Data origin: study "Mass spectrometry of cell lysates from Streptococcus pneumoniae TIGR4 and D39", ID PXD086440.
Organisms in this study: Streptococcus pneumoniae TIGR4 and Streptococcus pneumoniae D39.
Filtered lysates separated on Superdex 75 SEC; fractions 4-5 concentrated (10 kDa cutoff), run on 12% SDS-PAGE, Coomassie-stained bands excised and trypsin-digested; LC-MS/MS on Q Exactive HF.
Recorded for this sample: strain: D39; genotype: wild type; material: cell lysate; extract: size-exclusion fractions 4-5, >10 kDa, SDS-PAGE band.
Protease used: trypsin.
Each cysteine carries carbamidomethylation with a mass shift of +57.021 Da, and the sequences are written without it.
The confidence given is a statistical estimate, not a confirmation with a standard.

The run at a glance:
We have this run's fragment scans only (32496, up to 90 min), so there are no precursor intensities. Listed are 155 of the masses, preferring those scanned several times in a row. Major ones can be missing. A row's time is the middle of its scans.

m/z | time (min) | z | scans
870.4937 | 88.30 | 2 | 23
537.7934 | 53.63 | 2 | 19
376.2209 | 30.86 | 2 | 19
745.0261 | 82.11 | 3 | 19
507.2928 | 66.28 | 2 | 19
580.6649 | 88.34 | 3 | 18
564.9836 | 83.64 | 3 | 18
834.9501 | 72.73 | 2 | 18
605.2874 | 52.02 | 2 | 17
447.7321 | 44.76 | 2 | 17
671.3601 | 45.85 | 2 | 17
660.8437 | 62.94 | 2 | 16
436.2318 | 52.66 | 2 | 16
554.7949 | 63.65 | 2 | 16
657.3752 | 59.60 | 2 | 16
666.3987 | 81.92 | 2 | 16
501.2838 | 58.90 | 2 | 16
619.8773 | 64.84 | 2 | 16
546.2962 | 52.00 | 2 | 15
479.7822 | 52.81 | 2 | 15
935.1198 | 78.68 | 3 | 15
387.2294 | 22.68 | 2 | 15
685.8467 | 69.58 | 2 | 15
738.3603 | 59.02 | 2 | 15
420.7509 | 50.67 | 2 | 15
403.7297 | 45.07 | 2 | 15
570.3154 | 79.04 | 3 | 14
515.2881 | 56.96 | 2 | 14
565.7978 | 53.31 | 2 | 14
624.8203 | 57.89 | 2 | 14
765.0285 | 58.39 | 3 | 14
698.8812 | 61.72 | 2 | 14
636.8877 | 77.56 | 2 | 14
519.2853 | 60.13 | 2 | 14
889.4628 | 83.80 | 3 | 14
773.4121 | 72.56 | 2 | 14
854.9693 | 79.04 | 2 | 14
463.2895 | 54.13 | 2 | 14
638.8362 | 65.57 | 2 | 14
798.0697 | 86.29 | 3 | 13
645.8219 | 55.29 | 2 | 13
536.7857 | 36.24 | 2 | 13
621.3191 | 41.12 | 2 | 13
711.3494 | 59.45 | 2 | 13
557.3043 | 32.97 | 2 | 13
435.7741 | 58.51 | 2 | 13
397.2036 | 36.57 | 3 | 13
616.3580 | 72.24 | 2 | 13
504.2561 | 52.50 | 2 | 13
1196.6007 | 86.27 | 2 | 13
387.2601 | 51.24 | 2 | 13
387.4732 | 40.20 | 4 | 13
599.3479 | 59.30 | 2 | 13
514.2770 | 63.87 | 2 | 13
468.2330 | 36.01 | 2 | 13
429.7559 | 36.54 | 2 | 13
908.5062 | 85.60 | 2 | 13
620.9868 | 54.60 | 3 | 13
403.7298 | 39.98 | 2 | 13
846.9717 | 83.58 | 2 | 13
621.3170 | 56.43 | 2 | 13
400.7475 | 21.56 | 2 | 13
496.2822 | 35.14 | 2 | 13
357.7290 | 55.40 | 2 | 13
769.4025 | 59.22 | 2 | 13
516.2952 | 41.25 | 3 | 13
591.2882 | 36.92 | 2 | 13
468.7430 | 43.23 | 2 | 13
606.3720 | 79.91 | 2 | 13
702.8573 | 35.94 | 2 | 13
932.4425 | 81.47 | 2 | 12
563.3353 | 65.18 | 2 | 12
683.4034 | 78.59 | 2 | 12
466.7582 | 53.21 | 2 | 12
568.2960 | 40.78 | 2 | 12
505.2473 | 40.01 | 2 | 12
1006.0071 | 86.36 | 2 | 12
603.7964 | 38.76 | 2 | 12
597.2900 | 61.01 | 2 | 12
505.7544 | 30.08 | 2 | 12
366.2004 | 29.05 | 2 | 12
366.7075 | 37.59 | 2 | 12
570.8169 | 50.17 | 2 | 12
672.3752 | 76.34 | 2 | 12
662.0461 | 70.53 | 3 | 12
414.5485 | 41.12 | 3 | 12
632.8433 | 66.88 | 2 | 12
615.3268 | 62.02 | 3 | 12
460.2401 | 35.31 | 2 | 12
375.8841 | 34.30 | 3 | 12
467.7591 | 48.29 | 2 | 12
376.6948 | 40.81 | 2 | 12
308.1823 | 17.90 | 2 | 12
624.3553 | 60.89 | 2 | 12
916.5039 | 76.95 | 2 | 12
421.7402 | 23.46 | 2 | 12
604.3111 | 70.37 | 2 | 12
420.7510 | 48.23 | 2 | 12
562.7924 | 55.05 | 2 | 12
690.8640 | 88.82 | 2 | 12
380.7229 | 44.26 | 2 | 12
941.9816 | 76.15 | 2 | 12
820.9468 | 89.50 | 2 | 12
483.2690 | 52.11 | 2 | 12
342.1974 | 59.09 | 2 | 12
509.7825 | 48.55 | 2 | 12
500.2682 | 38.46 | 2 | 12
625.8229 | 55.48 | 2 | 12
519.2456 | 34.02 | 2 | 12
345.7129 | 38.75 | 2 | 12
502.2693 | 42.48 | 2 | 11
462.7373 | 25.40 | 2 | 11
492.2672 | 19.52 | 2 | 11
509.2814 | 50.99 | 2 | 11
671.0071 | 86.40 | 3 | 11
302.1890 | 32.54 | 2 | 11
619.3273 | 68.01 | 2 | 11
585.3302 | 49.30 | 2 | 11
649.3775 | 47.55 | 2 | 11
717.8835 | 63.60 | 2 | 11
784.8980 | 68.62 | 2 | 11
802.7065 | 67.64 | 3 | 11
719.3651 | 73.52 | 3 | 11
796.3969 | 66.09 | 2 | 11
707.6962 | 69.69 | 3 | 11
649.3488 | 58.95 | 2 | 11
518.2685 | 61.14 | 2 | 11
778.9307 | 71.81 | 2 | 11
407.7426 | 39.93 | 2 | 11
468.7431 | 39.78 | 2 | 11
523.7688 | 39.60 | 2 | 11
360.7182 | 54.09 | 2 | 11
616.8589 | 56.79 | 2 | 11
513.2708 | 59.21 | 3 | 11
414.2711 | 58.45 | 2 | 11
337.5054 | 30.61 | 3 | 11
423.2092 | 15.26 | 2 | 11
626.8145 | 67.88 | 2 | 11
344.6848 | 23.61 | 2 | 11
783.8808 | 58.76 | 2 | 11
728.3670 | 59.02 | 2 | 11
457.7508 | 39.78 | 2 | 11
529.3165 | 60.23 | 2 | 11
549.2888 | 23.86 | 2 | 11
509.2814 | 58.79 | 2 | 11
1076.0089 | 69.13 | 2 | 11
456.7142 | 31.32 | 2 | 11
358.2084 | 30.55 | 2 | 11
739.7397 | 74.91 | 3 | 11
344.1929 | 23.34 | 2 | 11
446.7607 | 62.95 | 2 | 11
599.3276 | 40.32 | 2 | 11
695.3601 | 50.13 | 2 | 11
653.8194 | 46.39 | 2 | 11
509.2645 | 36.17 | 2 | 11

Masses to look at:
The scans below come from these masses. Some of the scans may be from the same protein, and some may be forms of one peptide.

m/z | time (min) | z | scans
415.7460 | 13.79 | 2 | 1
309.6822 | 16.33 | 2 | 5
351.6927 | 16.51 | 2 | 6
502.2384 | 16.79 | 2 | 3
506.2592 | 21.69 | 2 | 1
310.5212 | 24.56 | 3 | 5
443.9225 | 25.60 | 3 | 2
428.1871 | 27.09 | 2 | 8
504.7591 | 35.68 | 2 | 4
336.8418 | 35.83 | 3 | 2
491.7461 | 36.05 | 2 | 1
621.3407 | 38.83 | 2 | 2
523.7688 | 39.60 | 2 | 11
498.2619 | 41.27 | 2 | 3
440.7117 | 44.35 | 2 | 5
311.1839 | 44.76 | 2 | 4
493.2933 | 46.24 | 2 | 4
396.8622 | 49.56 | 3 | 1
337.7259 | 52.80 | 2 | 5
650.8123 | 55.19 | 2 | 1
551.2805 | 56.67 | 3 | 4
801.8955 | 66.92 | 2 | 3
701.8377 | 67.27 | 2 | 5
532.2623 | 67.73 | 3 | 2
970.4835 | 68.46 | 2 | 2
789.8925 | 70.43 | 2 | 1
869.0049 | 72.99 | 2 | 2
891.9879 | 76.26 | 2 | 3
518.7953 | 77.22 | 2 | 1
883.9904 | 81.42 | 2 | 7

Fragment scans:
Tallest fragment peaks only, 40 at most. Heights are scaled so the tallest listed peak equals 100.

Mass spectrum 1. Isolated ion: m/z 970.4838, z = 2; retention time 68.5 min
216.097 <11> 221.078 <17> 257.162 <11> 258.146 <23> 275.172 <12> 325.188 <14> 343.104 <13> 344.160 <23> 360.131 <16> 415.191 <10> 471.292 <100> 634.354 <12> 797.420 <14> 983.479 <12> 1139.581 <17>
Peaks accounted for: 275.172 [y2+ +QK]; 471.292 [y4+ +PV]; 634.354 [y5+ +Y]; 797.420 [y6+ +Y]; 983.479 [y8+ +AD]; 1139.581 [y10+ +GV]; 216.097 [b2+ +SQ]; 344.160 [b3+ +Q]; 415.191 [b4+ +A]; 257.162 [y2-H2O+]; 258.146 [y2-NH3+]; 325.188 [internal-PVQ]; 360.131 [internal-QAC]
Ranked matches:
- SQQACLIGVADYYPVQK [60%]
- SQQACIIGVADYYPVQK [35%]
From: 30S ribosomal protein S16 (SPD_1566, A0A0H2ZLS3)

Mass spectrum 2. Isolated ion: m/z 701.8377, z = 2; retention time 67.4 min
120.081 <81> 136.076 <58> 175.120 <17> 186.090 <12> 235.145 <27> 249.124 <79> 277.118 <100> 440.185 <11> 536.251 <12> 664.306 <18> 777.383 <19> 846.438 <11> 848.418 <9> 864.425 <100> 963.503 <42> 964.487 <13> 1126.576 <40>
Peaks accounted for: 175.120 [y1+ +R]; 536.251 [y4+ +TME]; 664.306 [y5+ +Q]; 777.383 [y6+ +L]; 864.425 [y7+ +S]; 963.503 [y8+ +V]; 1126.576 [y9+ +Y]; 277.118 [b2+ +FE]; 440.185 [b3+ +Y]; 249.124 [a2+]; 120.081 [immonium F]; 136.076 [immonium Y]
Ranked matches:
- FEYVSLQTMER [99%]
From: Peptidase T (pepT, Q97R31)

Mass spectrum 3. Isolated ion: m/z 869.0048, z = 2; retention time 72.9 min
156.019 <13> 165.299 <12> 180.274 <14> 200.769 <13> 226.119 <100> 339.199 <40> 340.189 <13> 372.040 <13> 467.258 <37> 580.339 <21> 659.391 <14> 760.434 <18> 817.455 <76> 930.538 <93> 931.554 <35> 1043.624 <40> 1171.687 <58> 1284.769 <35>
Peaks accounted for: 659.391 [y7+]; 760.434 [y8+ +T]; 817.455 [y9+ +G]; 930.538 [y10+ +I]; 1043.624 [y11+ +I]; 1171.687 [y12+ +Q]; 1284.769 [y13+ +I]; 226.119 [internal-PQ]
Ranked matches:
- LNPQIQIIGTGGVLTGR [90%]
From: Probable dihydroorotate dehydrogenase A (fumarate) (pyrDA, Q9X9S0)

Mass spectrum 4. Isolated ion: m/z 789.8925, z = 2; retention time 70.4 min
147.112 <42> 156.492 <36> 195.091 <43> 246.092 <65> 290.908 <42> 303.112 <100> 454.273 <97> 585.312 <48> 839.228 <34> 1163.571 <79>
Peaks accounted for: 147.112 [y1+ +K]; 454.273 [y4+ +HGL]; 585.312 [y5+ +M]; 1163.571 [y10+]; 246.092 [b2+ +MN]; 303.112 [b3+ +G]
Ranked matches:
- MNGLSYSQLMHGLK [90%]
From: Large ribosomal subunit protein bL20 (rplT, Q04KW7)

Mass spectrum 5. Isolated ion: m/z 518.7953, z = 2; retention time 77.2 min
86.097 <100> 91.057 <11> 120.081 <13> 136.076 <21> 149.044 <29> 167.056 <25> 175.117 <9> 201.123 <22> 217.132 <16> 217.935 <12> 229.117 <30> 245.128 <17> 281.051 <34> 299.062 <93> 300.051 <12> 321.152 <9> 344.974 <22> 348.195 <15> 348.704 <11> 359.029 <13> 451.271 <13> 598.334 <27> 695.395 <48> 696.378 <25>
Peaks accounted for: 175.117 [y1+ +R]; 451.271 [y3+ +IY]; 598.334 [y4+ +F]; 695.395 [y5+ +P]; 348.195 [y5++]; 229.117 [b2+ +LD]; 321.152 [y2-NH3+]; 201.123 [a2+]; 217.132 [internal-PF-CO]; 245.128 [internal-PF]; 86.097 [immonium L/I]; 120.081 [immonium F]; 136.076 [immonium Y]
Ranked matches:
- LDLPFIYR [99%]
From: Ribonuclease R (rnr, A0A0H2ZNQ5)

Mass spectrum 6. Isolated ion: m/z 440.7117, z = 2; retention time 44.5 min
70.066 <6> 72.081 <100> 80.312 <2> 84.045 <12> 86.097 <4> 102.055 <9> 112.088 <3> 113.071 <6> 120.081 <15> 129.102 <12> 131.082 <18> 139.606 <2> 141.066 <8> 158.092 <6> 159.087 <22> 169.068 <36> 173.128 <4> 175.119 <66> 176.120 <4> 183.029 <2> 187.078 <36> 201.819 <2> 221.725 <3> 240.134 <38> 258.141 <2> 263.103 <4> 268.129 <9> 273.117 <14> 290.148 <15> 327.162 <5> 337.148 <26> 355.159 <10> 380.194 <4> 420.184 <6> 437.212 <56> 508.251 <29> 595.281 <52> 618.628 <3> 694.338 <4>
Peaks accounted for: 175.119 [y1+ +R]; 290.148 [y2+ +D]; 437.212 [y3+ +F]; 508.251 [y4+ +A]; 595.281 [y5+ +S]; 158.092 [y1-NH3+]; 273.117 [y2-NH3+]; 420.184 [y3-NH3+]; 268.129 [b3-H2O+]; 355.159 [b4-H2O+]; 102.055 [a1+]; 258.141 [a3+]; 263.103 [internal-FD]; 72.081 [immonium V]; 84.045 [immonium E-H2O]; 112.088 [immonium R-NH3]; 120.081 [immonium F]; 176.120 [y1+ isotope]
Ranked matches:
- EGVSAFDR [99%]
From: Probable dihydroorotate dehydrogenase A (fumarate) (pyrDA, Q9X9S0)

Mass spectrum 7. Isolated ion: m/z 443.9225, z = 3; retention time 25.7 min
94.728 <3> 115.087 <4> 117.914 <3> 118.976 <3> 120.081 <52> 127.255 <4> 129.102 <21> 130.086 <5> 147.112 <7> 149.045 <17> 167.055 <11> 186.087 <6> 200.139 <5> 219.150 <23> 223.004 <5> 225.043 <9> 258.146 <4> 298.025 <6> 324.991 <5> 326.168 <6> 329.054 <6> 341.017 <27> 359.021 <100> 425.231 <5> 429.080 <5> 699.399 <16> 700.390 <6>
Peaks accounted for: no ion series assigned
Ranked matches: no reliable match

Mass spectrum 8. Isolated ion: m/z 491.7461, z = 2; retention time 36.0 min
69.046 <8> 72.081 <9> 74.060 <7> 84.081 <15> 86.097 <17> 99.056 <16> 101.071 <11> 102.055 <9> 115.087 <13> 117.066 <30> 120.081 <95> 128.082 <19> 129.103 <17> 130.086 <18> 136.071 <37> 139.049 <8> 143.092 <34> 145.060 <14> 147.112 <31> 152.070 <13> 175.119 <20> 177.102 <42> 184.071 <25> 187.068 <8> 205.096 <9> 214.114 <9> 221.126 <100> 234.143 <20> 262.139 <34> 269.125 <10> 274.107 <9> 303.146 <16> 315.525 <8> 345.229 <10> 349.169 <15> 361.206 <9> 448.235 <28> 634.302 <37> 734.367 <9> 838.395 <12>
Peaks accounted for: 147.112 [y1+ +K]; 234.143 [y2+ +S]; 349.169 [y3+ +D]; 448.235 [y4+ +V]; 734.367 [y7+ +NAT]; 129.103 [y1-H2O+]; 130.086 [y1-NH3+]; 74.060 [a1+]; 221.126 [a2+]; 72.081 [immonium V]; 84.081 [immonium K-NH3]; 120.081 [immonium F]
Ranked matches:
- TFNATVDSK [99%]
From: Replication-associated recombination protein A (SPD_1580, A0A0H2ZP67)

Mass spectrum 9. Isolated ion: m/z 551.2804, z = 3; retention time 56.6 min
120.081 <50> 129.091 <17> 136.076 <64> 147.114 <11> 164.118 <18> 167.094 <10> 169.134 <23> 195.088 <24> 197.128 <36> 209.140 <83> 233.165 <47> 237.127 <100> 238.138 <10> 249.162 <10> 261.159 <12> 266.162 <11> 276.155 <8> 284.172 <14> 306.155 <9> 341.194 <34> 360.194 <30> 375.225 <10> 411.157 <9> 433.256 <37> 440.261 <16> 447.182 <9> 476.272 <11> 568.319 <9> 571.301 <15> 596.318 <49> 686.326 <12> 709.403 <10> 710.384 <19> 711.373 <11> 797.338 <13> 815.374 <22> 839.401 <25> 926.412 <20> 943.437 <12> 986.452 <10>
Peaks accounted for: 147.114 [y1+ +K]; 284.172 [y2+ +H]; 341.194 [y3+ +G]; 440.261 [y4+ +V]; 571.301 [y5+ +M]; 686.326 [y6+ +D]; 815.374 [y7+ +E]; 943.437 [y8+ +Q]; 433.256 [b4+]; 596.318 [b5+ +Y]; 709.403 [b6+ +I]; 266.162 [y2-H2O+]; 926.412 [y8-NH3+]; 209.140 [a2+]; 167.094 [internal-GH-CO]; 169.134 [internal-VP-CO]; 195.088 [internal-GH]; 197.128 [internal-VP]; 360.194 [internal-PVY]; 136.076 [immonium Y]
Ranked matches:
- HVPVYIQEDMVGHK [99%]
From: Small ribosomal subunit protein uS19 (rpsS, Q04MN2)

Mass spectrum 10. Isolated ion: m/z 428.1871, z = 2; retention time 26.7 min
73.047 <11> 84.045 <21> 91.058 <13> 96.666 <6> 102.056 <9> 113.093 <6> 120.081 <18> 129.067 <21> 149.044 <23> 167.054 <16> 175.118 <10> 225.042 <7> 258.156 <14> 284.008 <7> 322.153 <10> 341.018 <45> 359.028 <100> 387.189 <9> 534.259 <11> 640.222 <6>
Peaks accounted for: no ion series assigned
Ranked matches: no peptide assigned

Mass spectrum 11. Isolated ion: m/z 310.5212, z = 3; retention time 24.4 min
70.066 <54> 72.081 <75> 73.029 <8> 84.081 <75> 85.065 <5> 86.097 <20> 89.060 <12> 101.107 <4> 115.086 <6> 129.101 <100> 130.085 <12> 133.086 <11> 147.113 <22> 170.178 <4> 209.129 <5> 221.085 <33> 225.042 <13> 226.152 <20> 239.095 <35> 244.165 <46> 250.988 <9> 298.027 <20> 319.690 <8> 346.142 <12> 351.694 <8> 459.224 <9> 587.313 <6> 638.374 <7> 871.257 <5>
Peaks accounted for: no ion series assigned
Ranked matches: no confident match

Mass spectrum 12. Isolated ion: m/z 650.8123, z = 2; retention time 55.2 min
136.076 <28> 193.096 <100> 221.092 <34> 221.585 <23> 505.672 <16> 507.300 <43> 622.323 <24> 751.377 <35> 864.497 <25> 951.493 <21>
Peaks accounted for: 507.300 [y4+]; 622.323 [y5+ +D]; 751.377 [y6+ +E]; 951.493 [y8+ +SL]; 221.092 [b2+ +GY]; 193.096 [a2+]; 136.076 [immonium Y]
Ranked matches:
- GYESLEDFRGK [99%]
From: Probable dihydroorotate dehydrogenase A (fumarate) (pyrDA, Q9X9S0)

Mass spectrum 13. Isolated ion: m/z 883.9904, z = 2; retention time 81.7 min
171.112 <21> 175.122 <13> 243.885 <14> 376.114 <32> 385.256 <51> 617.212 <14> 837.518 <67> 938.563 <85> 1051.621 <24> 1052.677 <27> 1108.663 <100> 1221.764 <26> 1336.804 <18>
Peaks accounted for: 175.122 [y1+ +R]; 385.256 [y3+ +PI]; 837.518 [y7+]; 938.563 [y8+ +T]; 1108.663 [y10+ +GI]; 1221.764 [y11+ +L]; 1336.804 [y12+ +D]; 171.112 [b2+ +AV]; 376.114 [internal-MED]
Ranked matches:
- AVMEDLGITPIIEPIR [99%]
From: Peptidase T (pepT, Q97R31)

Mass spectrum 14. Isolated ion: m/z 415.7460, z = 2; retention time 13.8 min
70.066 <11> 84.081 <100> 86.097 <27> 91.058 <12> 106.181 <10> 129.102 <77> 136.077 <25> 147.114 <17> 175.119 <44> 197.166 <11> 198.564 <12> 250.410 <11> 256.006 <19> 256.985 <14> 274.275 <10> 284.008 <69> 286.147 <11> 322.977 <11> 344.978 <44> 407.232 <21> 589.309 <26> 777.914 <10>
Peaks accounted for: 175.119 [y1+ +R]; 589.309 [y5+]; 286.147 [y5-H2O++]; 407.232 [precursor-NH3++]; 84.081 [immonium K-NH3]; 86.097 [immonium L/I]
Ranked matches:
- KLNQATR [85%]
From: Protein translocase subunit SecY (secY, A0A0H2ZPM6)

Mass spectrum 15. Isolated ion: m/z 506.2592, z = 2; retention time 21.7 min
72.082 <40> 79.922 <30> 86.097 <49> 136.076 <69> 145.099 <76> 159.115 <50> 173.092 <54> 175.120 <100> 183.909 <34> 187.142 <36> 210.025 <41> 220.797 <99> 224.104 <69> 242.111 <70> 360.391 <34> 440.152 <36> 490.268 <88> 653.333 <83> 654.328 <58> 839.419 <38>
Peaks accounted for: 175.120 [y1+ +R]; 490.268 [y4+ +VTD]; 653.333 [y5+ +Y]; 839.419 [y7+ +SV]; 173.092 [b2+ +AT]; 242.111 [b3-H2O+]; 145.099 [a2+]; 72.082 [immonium V]; 136.076 [immonium Y]
Ranked matches:
- ATSVYVTDR [99%]
From: Ribonuclease R (rnr, A0A0H2ZNQ5)

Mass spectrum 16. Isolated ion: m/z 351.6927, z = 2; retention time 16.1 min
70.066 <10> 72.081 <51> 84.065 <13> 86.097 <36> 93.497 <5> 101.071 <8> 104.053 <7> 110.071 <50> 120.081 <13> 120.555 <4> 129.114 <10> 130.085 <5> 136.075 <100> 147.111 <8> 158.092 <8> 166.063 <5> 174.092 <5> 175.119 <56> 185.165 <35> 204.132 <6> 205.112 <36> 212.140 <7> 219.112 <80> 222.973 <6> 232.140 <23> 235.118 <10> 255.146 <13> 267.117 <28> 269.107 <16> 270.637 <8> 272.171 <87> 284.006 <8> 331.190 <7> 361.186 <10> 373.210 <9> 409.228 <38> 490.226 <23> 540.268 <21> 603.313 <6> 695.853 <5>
Peaks accounted for: no ion series assigned
Ranked matches: not identified

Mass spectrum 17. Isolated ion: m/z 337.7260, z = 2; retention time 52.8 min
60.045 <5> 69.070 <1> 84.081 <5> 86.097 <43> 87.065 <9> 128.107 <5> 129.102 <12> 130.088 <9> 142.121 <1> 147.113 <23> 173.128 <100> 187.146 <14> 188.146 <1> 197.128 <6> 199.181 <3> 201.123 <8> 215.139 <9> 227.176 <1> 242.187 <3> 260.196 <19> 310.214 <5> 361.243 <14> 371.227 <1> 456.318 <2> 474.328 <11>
Peaks accounted for: no ion series assigned
Ranked matches: no peptide assigned

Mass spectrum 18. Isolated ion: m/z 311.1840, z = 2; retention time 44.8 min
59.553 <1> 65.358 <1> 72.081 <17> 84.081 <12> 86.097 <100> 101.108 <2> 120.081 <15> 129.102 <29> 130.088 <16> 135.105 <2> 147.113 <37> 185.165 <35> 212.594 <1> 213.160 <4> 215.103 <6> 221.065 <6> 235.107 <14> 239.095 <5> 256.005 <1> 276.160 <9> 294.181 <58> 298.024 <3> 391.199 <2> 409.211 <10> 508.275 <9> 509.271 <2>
Peaks accounted for: no ion series assigned
Ranked matches: no peptide assigned

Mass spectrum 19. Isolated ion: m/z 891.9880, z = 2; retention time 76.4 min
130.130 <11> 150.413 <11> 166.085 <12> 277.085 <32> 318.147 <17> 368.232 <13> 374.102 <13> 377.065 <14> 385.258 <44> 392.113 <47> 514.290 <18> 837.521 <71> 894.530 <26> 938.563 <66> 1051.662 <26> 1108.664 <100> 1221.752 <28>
Relative to scan 13, this peptide measures about 16.00 Da heavier. Shared peaks include scan 13's y3+, y7+, y8+, y10+ and y11+.
Peaks accounted for: 385.258 [y3+ +PIR]; 514.290 [y4+ +E]; 837.521 [y7+ +PII]; 938.563 [y8+ +T]; 1051.662 [y9+ +I]; 1108.664 [y10+ +G]; 1221.752 [y11+ +L]; 318.147 [b3+ +AVM[+15.9949]]; 368.232 [y3-NH3+]; 277.085 [internal-M[+15.9949]E]; 374.102 [internal-M[+15.9949]ED-H2O]; 392.113 [internal-M[+15.9949]ED]
Ranked matches:
- AVM[+15.9949]EDLGITPIIEPIR [99%]
From: Peptidase T (pepT, Q97R31)

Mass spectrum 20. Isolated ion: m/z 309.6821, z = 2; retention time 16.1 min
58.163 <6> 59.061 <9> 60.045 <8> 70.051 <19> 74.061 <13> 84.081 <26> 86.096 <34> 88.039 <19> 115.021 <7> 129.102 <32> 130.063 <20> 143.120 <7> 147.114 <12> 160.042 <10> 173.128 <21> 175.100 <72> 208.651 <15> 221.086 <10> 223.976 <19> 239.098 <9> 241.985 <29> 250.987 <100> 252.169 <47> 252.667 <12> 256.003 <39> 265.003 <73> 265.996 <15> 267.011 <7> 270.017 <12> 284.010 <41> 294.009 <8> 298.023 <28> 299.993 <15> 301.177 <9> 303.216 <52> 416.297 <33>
Peaks accounted for: no ion series assigned
Ranked matches: no reliable match

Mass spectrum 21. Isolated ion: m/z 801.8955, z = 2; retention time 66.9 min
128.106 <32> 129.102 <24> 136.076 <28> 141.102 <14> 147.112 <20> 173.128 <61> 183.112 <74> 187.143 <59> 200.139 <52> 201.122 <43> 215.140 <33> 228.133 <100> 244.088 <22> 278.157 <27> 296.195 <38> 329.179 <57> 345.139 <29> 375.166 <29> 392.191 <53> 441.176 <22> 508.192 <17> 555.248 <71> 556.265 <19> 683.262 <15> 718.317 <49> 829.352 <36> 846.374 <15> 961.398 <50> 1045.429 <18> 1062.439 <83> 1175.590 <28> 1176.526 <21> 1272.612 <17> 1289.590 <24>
Peaks accounted for: 147.112 [y1+ +K]; 278.157 [y2+ +M]; 392.191 [y3+ +N]; 555.248 [y4+ +Y]; 718.317 [y5+ +Y]; 846.374 [y6+ +Q]; 961.398 [y7+ +D]; 1062.439 [y8+ +T]; 1289.590 [y10+ +NL]; 201.122 [b2+ +VT]; 129.102 [y1-H2O+]; 375.166 [y3-NH3+]; 829.352 [y6-NH3+]; 1045.429 [y8-NH3+]; 183.112 [b2-H2O+]; 296.195 [b3-H2O+]; 173.128 [a2+]; 200.139 [internal-LN-CO]; 228.133 [internal-LN]; 329.179 [internal-TLN]; 345.139 [internal-TDQ]; 441.176 [internal-YYN]; 136.076 [immonium Y]
Ranked matches:
- VTLNLTDQYYNMK [99%]
From: Peptidase T (pepT, Q97R31)

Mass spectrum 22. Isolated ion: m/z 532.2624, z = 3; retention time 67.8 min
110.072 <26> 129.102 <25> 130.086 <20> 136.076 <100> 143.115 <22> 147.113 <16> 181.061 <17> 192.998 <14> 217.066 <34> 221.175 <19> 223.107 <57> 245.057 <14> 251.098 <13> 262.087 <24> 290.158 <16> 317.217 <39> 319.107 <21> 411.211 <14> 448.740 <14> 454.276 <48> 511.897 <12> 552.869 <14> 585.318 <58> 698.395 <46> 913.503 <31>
Relative to scan 4, the neutral mass is about 15.99 Da heavier. Shared peaks include scan 4's y1+, y4+ and y5+. Moved by the same mass: that scan's b2+ to 262.087, b3+ to 319.107.
Peaks accounted for: 147.113 [y1+ +K]; 317.217 [y3+ +GL]; 454.276 [y4+ +H]; 585.318 [y5+ +M]; 698.395 [y6+ +L]; 913.503 [y8+ +SQ]; 262.087 [b2+ +M[+15.9949]N]; 319.107 [b3+ +G]; 129.102 [y1-H2O+]; 130.086 [y1-NH3+]; 448.740 [y8-NH3++]; 245.057 [b2-NH3+]; 110.072 [immonium H]; 136.076 [immonium Y]
Ranked matches:
- M[+15.9949]NGLSYSQLMHGLK [99%]
From: Large ribosomal subunit protein bL20 (rplT, Q04KW7)

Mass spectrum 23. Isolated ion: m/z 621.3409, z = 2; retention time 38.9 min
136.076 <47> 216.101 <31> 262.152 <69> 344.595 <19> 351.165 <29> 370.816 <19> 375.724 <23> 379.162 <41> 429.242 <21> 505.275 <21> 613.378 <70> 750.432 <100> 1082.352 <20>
Peaks accounted for: 613.378 [y6+]; 750.432 [y7+ +H]; 375.724 [y7++]; 216.101 [b3+ +SGA]; 379.162 [b4+ +Y]; 505.275 [y9-NH3++]; 351.165 [a4+]; 136.076 [immonium Y]
Ranked matches:
- SGAYIHGVRPGK [90%]
From: Protein translocase subunit SecY (secY, A0A0H2ZPM6)

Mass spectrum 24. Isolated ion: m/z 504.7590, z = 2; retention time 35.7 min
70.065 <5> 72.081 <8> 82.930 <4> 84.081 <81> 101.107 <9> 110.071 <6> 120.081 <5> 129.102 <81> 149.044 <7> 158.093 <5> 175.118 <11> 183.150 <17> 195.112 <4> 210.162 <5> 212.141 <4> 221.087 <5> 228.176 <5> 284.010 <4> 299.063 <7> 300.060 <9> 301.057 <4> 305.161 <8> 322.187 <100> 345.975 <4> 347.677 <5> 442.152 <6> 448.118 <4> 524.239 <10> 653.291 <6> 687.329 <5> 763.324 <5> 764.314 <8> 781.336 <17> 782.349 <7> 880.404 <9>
Peaks accounted for: 175.118 [y1+ +R]; 322.187 [y2+ +F]; 524.239 [y4+ +SD]; 653.291 [y5+ +E]; 781.336 [y6+ +Q]; 880.404 [y7+ +V]; 687.329 [b6+]; 158.093 [y1-NH3+]; 305.161 [y2-NH3+]; 763.324 [y6-H2O+]; 764.314 [y6-NH3+]; 210.162 [b2-H2O+]; 101.107 [a1+]; 72.081 [immonium V]; 84.081 [immonium K-NH3]; 120.081 [immonium F]
Ranked matches:
- KVQESDFR [99%]
From: Probable dihydroorotate dehydrogenase A (fumarate) (pyrDA, Q9X9S0)

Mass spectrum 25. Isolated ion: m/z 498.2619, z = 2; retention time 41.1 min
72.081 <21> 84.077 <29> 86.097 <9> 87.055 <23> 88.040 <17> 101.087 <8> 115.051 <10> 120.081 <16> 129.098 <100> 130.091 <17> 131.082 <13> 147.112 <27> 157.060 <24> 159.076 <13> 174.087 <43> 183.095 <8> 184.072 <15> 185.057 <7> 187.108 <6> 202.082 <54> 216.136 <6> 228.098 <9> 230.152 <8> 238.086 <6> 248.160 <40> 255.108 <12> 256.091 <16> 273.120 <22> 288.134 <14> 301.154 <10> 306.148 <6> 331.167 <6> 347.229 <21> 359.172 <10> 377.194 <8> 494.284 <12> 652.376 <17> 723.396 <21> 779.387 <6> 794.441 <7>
Peaks accounted for: 147.112 [y1+ +K]; 248.160 [y2+ +T]; 347.229 [y3+ +V]; 652.376 [y6+ +GTF]; 723.396 [y7+ +A]; 794.441 [y8+ +A]; 202.082 [b2+ +NS]; 273.120 [b3+ +A]; 230.152 [y2-H2O+]; 184.072 [b2-H2O+]; 185.057 [b2-NH3+]; 255.108 [b3-H2O+]; 256.091 [b3-NH3+]; 87.055 [a1+]; 174.087 [a2+]; 131.082 [internal-SA-CO]; 159.076 [internal-SA]; 72.081 [immonium V]; 120.081 [immonium F]
Ranked matches:
- NSAAGTFVTK [99%]
From: Probable dihydroorotate dehydrogenase A (fumarate) (pyrDA, Q9X9S0)

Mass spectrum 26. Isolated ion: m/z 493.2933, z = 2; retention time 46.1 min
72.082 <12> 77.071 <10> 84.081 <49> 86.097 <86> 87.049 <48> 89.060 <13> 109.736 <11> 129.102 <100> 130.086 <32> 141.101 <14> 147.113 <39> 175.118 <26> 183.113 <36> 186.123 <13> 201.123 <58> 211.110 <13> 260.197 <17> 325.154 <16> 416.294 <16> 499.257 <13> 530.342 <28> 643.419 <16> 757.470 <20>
Peaks accounted for: 175.118 [y1+ +R]; 416.294 [y3+ +IK]; 530.342 [y4+ +N]; 643.419 [y5+ +L]; 757.470 [y6+ +N]; 211.110 [b2-H2O+]; 325.154 [b3-H2O+]; 201.123 [a2+]; 72.082 [immonium V]; 84.081 [immonium K-NH3]; 86.097 [immonium L/I]
Ranked matches:
- EVNLNIKR [90%]
From: Small ribosomal subunit protein uS13 (rpsM, Q04ML3)

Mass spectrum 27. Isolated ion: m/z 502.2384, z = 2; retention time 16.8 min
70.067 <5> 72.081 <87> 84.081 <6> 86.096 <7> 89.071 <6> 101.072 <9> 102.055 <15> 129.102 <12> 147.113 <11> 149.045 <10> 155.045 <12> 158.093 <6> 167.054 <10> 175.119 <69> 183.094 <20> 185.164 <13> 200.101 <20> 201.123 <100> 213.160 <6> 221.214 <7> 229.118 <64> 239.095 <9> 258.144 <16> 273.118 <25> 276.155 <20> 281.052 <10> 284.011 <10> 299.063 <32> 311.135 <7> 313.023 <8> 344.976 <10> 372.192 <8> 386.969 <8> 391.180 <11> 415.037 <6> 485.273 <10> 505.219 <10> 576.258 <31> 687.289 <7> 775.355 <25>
Peaks accounted for: 147.113 [y1+ +K]; 276.155 [y2+ +E]; 391.180 [y3+ +D]; 505.219 [y4+ +N]; 576.258 [y5+ +A]; 775.355 [y7+ +AQ]; 229.118 [b2+ +VE]; 129.102 [y1-H2O+]; 258.144 [y2-H2O+]; 687.289 [y6-NH3+]; 201.123 [a2+]; 200.101 [internal-AQ]; 72.081 [immonium V]; 84.081 [immonium K-NH3]; 101.072 [immonium Q]; 102.055 [immonium E]
Ranked matches:
- VEAQANDEK [99%]
From: Small ribosomal subunit protein uS19 (rpsS, Q04MN2)

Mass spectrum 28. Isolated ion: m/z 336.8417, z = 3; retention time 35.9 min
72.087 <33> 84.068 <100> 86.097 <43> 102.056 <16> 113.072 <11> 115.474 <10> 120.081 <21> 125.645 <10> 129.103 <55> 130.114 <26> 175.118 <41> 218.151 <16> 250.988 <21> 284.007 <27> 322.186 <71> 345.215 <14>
Peaks accounted for: 175.118 [y1+ +R]; 322.186 [y2+ +F]; 102.056 [immonium E]; 120.081 [immonium F]
Ranked matches:
- KVQESDFR [90%]
From: Probable dihydroorotate dehydrogenase A (fumarate) (pyrDA, Q9X9S0)

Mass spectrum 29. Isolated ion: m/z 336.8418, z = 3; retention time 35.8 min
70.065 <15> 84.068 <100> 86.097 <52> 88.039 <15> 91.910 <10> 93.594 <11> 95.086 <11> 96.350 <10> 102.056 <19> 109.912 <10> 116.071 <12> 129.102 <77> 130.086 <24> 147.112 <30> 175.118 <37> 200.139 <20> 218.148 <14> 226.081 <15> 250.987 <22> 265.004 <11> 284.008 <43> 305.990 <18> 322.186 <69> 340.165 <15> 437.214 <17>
Peaks accounted for: 175.118 [y1+ +R]; 322.186 [y2+ +F]; 437.214 [y3+ +D]; 88.039 [immonium D]; 102.056 [immonium E]
Ranked matches:
- KVQESDFR [90%]
From: Probable dihydroorotate dehydrogenase A (fumarate) (pyrDA, Q9X9S0)

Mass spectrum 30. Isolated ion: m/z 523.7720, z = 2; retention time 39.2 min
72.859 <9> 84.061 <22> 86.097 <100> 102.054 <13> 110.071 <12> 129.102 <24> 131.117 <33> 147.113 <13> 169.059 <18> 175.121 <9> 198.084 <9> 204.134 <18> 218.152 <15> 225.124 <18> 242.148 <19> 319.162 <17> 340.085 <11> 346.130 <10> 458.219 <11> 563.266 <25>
Peaks accounted for: 147.113 [y1+ +K]; 218.152 [y2+ +A]; 563.266 [y5+ +SEE]; 242.148 [b2+ +LQ]; 129.102 [y1-H2O+]; 458.219 [y4-H2O+]; 225.124 [b2-NH3+]; 86.097 [immonium L/I]; 102.054 [immonium E]
Ranked matches:
- LQEISEEAK [85%]
From: Replication-associated recombination protein A (SPD_1580, A0A0H2ZP67)

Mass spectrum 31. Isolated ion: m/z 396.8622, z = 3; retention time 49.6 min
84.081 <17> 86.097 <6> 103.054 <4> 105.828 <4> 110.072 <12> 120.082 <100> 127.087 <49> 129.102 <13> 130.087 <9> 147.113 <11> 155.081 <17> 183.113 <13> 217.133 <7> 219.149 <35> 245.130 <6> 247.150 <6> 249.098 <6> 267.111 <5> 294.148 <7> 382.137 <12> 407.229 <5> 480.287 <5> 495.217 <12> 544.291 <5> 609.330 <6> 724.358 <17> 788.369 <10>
Peaks accounted for: 147.113 [y1+ +K]; 294.148 [y2+ +M[+15.9949]]; 407.229 [y3+ +L]; 544.291 [y4+ +H]; 155.081 [b2+ +GP]; 129.102 [y1-H2O+]; 130.087 [y1-NH3+]; 724.358 [y6-CH4SO+]; 127.087 [a2+]; 217.133 [internal-PF-CO]; 245.130 [internal-PF]; 249.098 [internal-EH-H2O]; 267.111 [internal-EH]; 382.137 [internal-DEH]; 495.217 [internal-DEHL]; 84.081 [immonium K-NH3]; 86.097 [immonium L/I]; 110.072 [immonium H]; 120.082 [immonium F]
Ranked matches:
- GPFVDEHLM[+15.9949]K [99%]
From: Small ribosomal subunit protein uS19 (rpsS, Q04MN2)

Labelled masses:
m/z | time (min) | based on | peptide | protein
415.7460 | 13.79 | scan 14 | KLNQATR | secY
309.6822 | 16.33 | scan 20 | no label | -
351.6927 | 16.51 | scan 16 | no label | -
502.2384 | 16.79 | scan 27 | VEAQANDEK | rpsS
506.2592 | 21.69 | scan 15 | ATSVYVTDR | rnr
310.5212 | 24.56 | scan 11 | no label | -
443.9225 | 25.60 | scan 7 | no label | -
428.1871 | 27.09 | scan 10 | no label | -
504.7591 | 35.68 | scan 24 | KVQESDFR | pyrDA
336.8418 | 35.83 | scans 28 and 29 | KVQESDFR | pyrDA
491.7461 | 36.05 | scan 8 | TFNATVDSK | Replication-associated recombination protein A (A0A0H2ZP67)
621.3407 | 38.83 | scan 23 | SGAYIHGVRPGK | secY
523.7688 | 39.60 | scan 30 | LQEISEEAK | Replication-associated recombination protein A (A0A0H2ZP67)
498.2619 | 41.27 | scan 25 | NSAAGTFVTK | pyrDA
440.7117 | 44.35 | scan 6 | EGVSAFDR | pyrDA
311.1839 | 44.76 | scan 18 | no label | -
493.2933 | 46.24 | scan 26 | EVNLNIKR | rpsM
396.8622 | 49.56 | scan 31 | GPFVDEHLM[+15.9949]K | rpsS
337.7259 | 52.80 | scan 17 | no label | -
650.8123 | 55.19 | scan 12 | GYESLEDFRGK | pyrDA
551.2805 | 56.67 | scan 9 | HVPVYIQEDMVGHK | rpsS
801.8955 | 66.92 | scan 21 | VTLNLTDQYYNMK | pepT
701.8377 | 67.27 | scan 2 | FEYVSLQTMER | pepT
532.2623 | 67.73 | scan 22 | M[+15.9949]NGLSYSQLMHGLK | rplT
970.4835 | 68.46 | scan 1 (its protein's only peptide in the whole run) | SQQACLIGVADYYPVQK (I or L uncertain) | 30S ribosomal protein S16 (A0A0H2ZLS3) (rests on one peptide)
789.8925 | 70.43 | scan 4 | MNGLSYSQLMHGLK | rplT
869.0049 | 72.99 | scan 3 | LNPQIQIIGTGGVLTGR | pyrDA
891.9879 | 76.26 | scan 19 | AVM[+15.9949]EDLGITPIIEPIR | pepT
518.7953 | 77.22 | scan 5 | LDLPFIYR | rnr
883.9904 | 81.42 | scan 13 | AVMEDLGITPIIEPIR | pepT

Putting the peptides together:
- Scans 2, 13, 19 and 21: 3 peptides of Peptidase T (pepT, Q97R31). These scans cover residues 313-325, 340-355 and 384-394 of its 407 residues.
- Scans 3, 6, 12, 24, 25, 28 and 29: 5 peptides of Probable dihydroorotate dehydrogenase A (fumarate) (pyrDA, Q9X9S0). These scans cover residues 36-45, 115-122, 238-254, 276-283 and 296-306 of its 311 residues.
- Scans 5 and 15: 2 peptides of Ribonuclease R (rnr, A0A0H2ZNQ5). These scans cover residues 310-318 and 467-474 of its 784 residues.
- Scans 8 and 30: 2 peptides of Replication-associated recombination protein A (SPD_1580, A0A0H2ZP67). These scans cover residues 69-77 and 80-88 of its 423 residues.
- Scans 9, 27 and 31: 3 peptides of Small ribosomal subunit protein uS19 (rpsS, Q04MN2). These scans cover residues 8-17, 19-27 and 57-70 of its 93 residues.
- Scans 14 and 23: 2 peptides of Protein translocase subunit SecY (secY, A0A0H2ZPM6). These scans cover residues 109-115 and 346-357 of its 436 residues.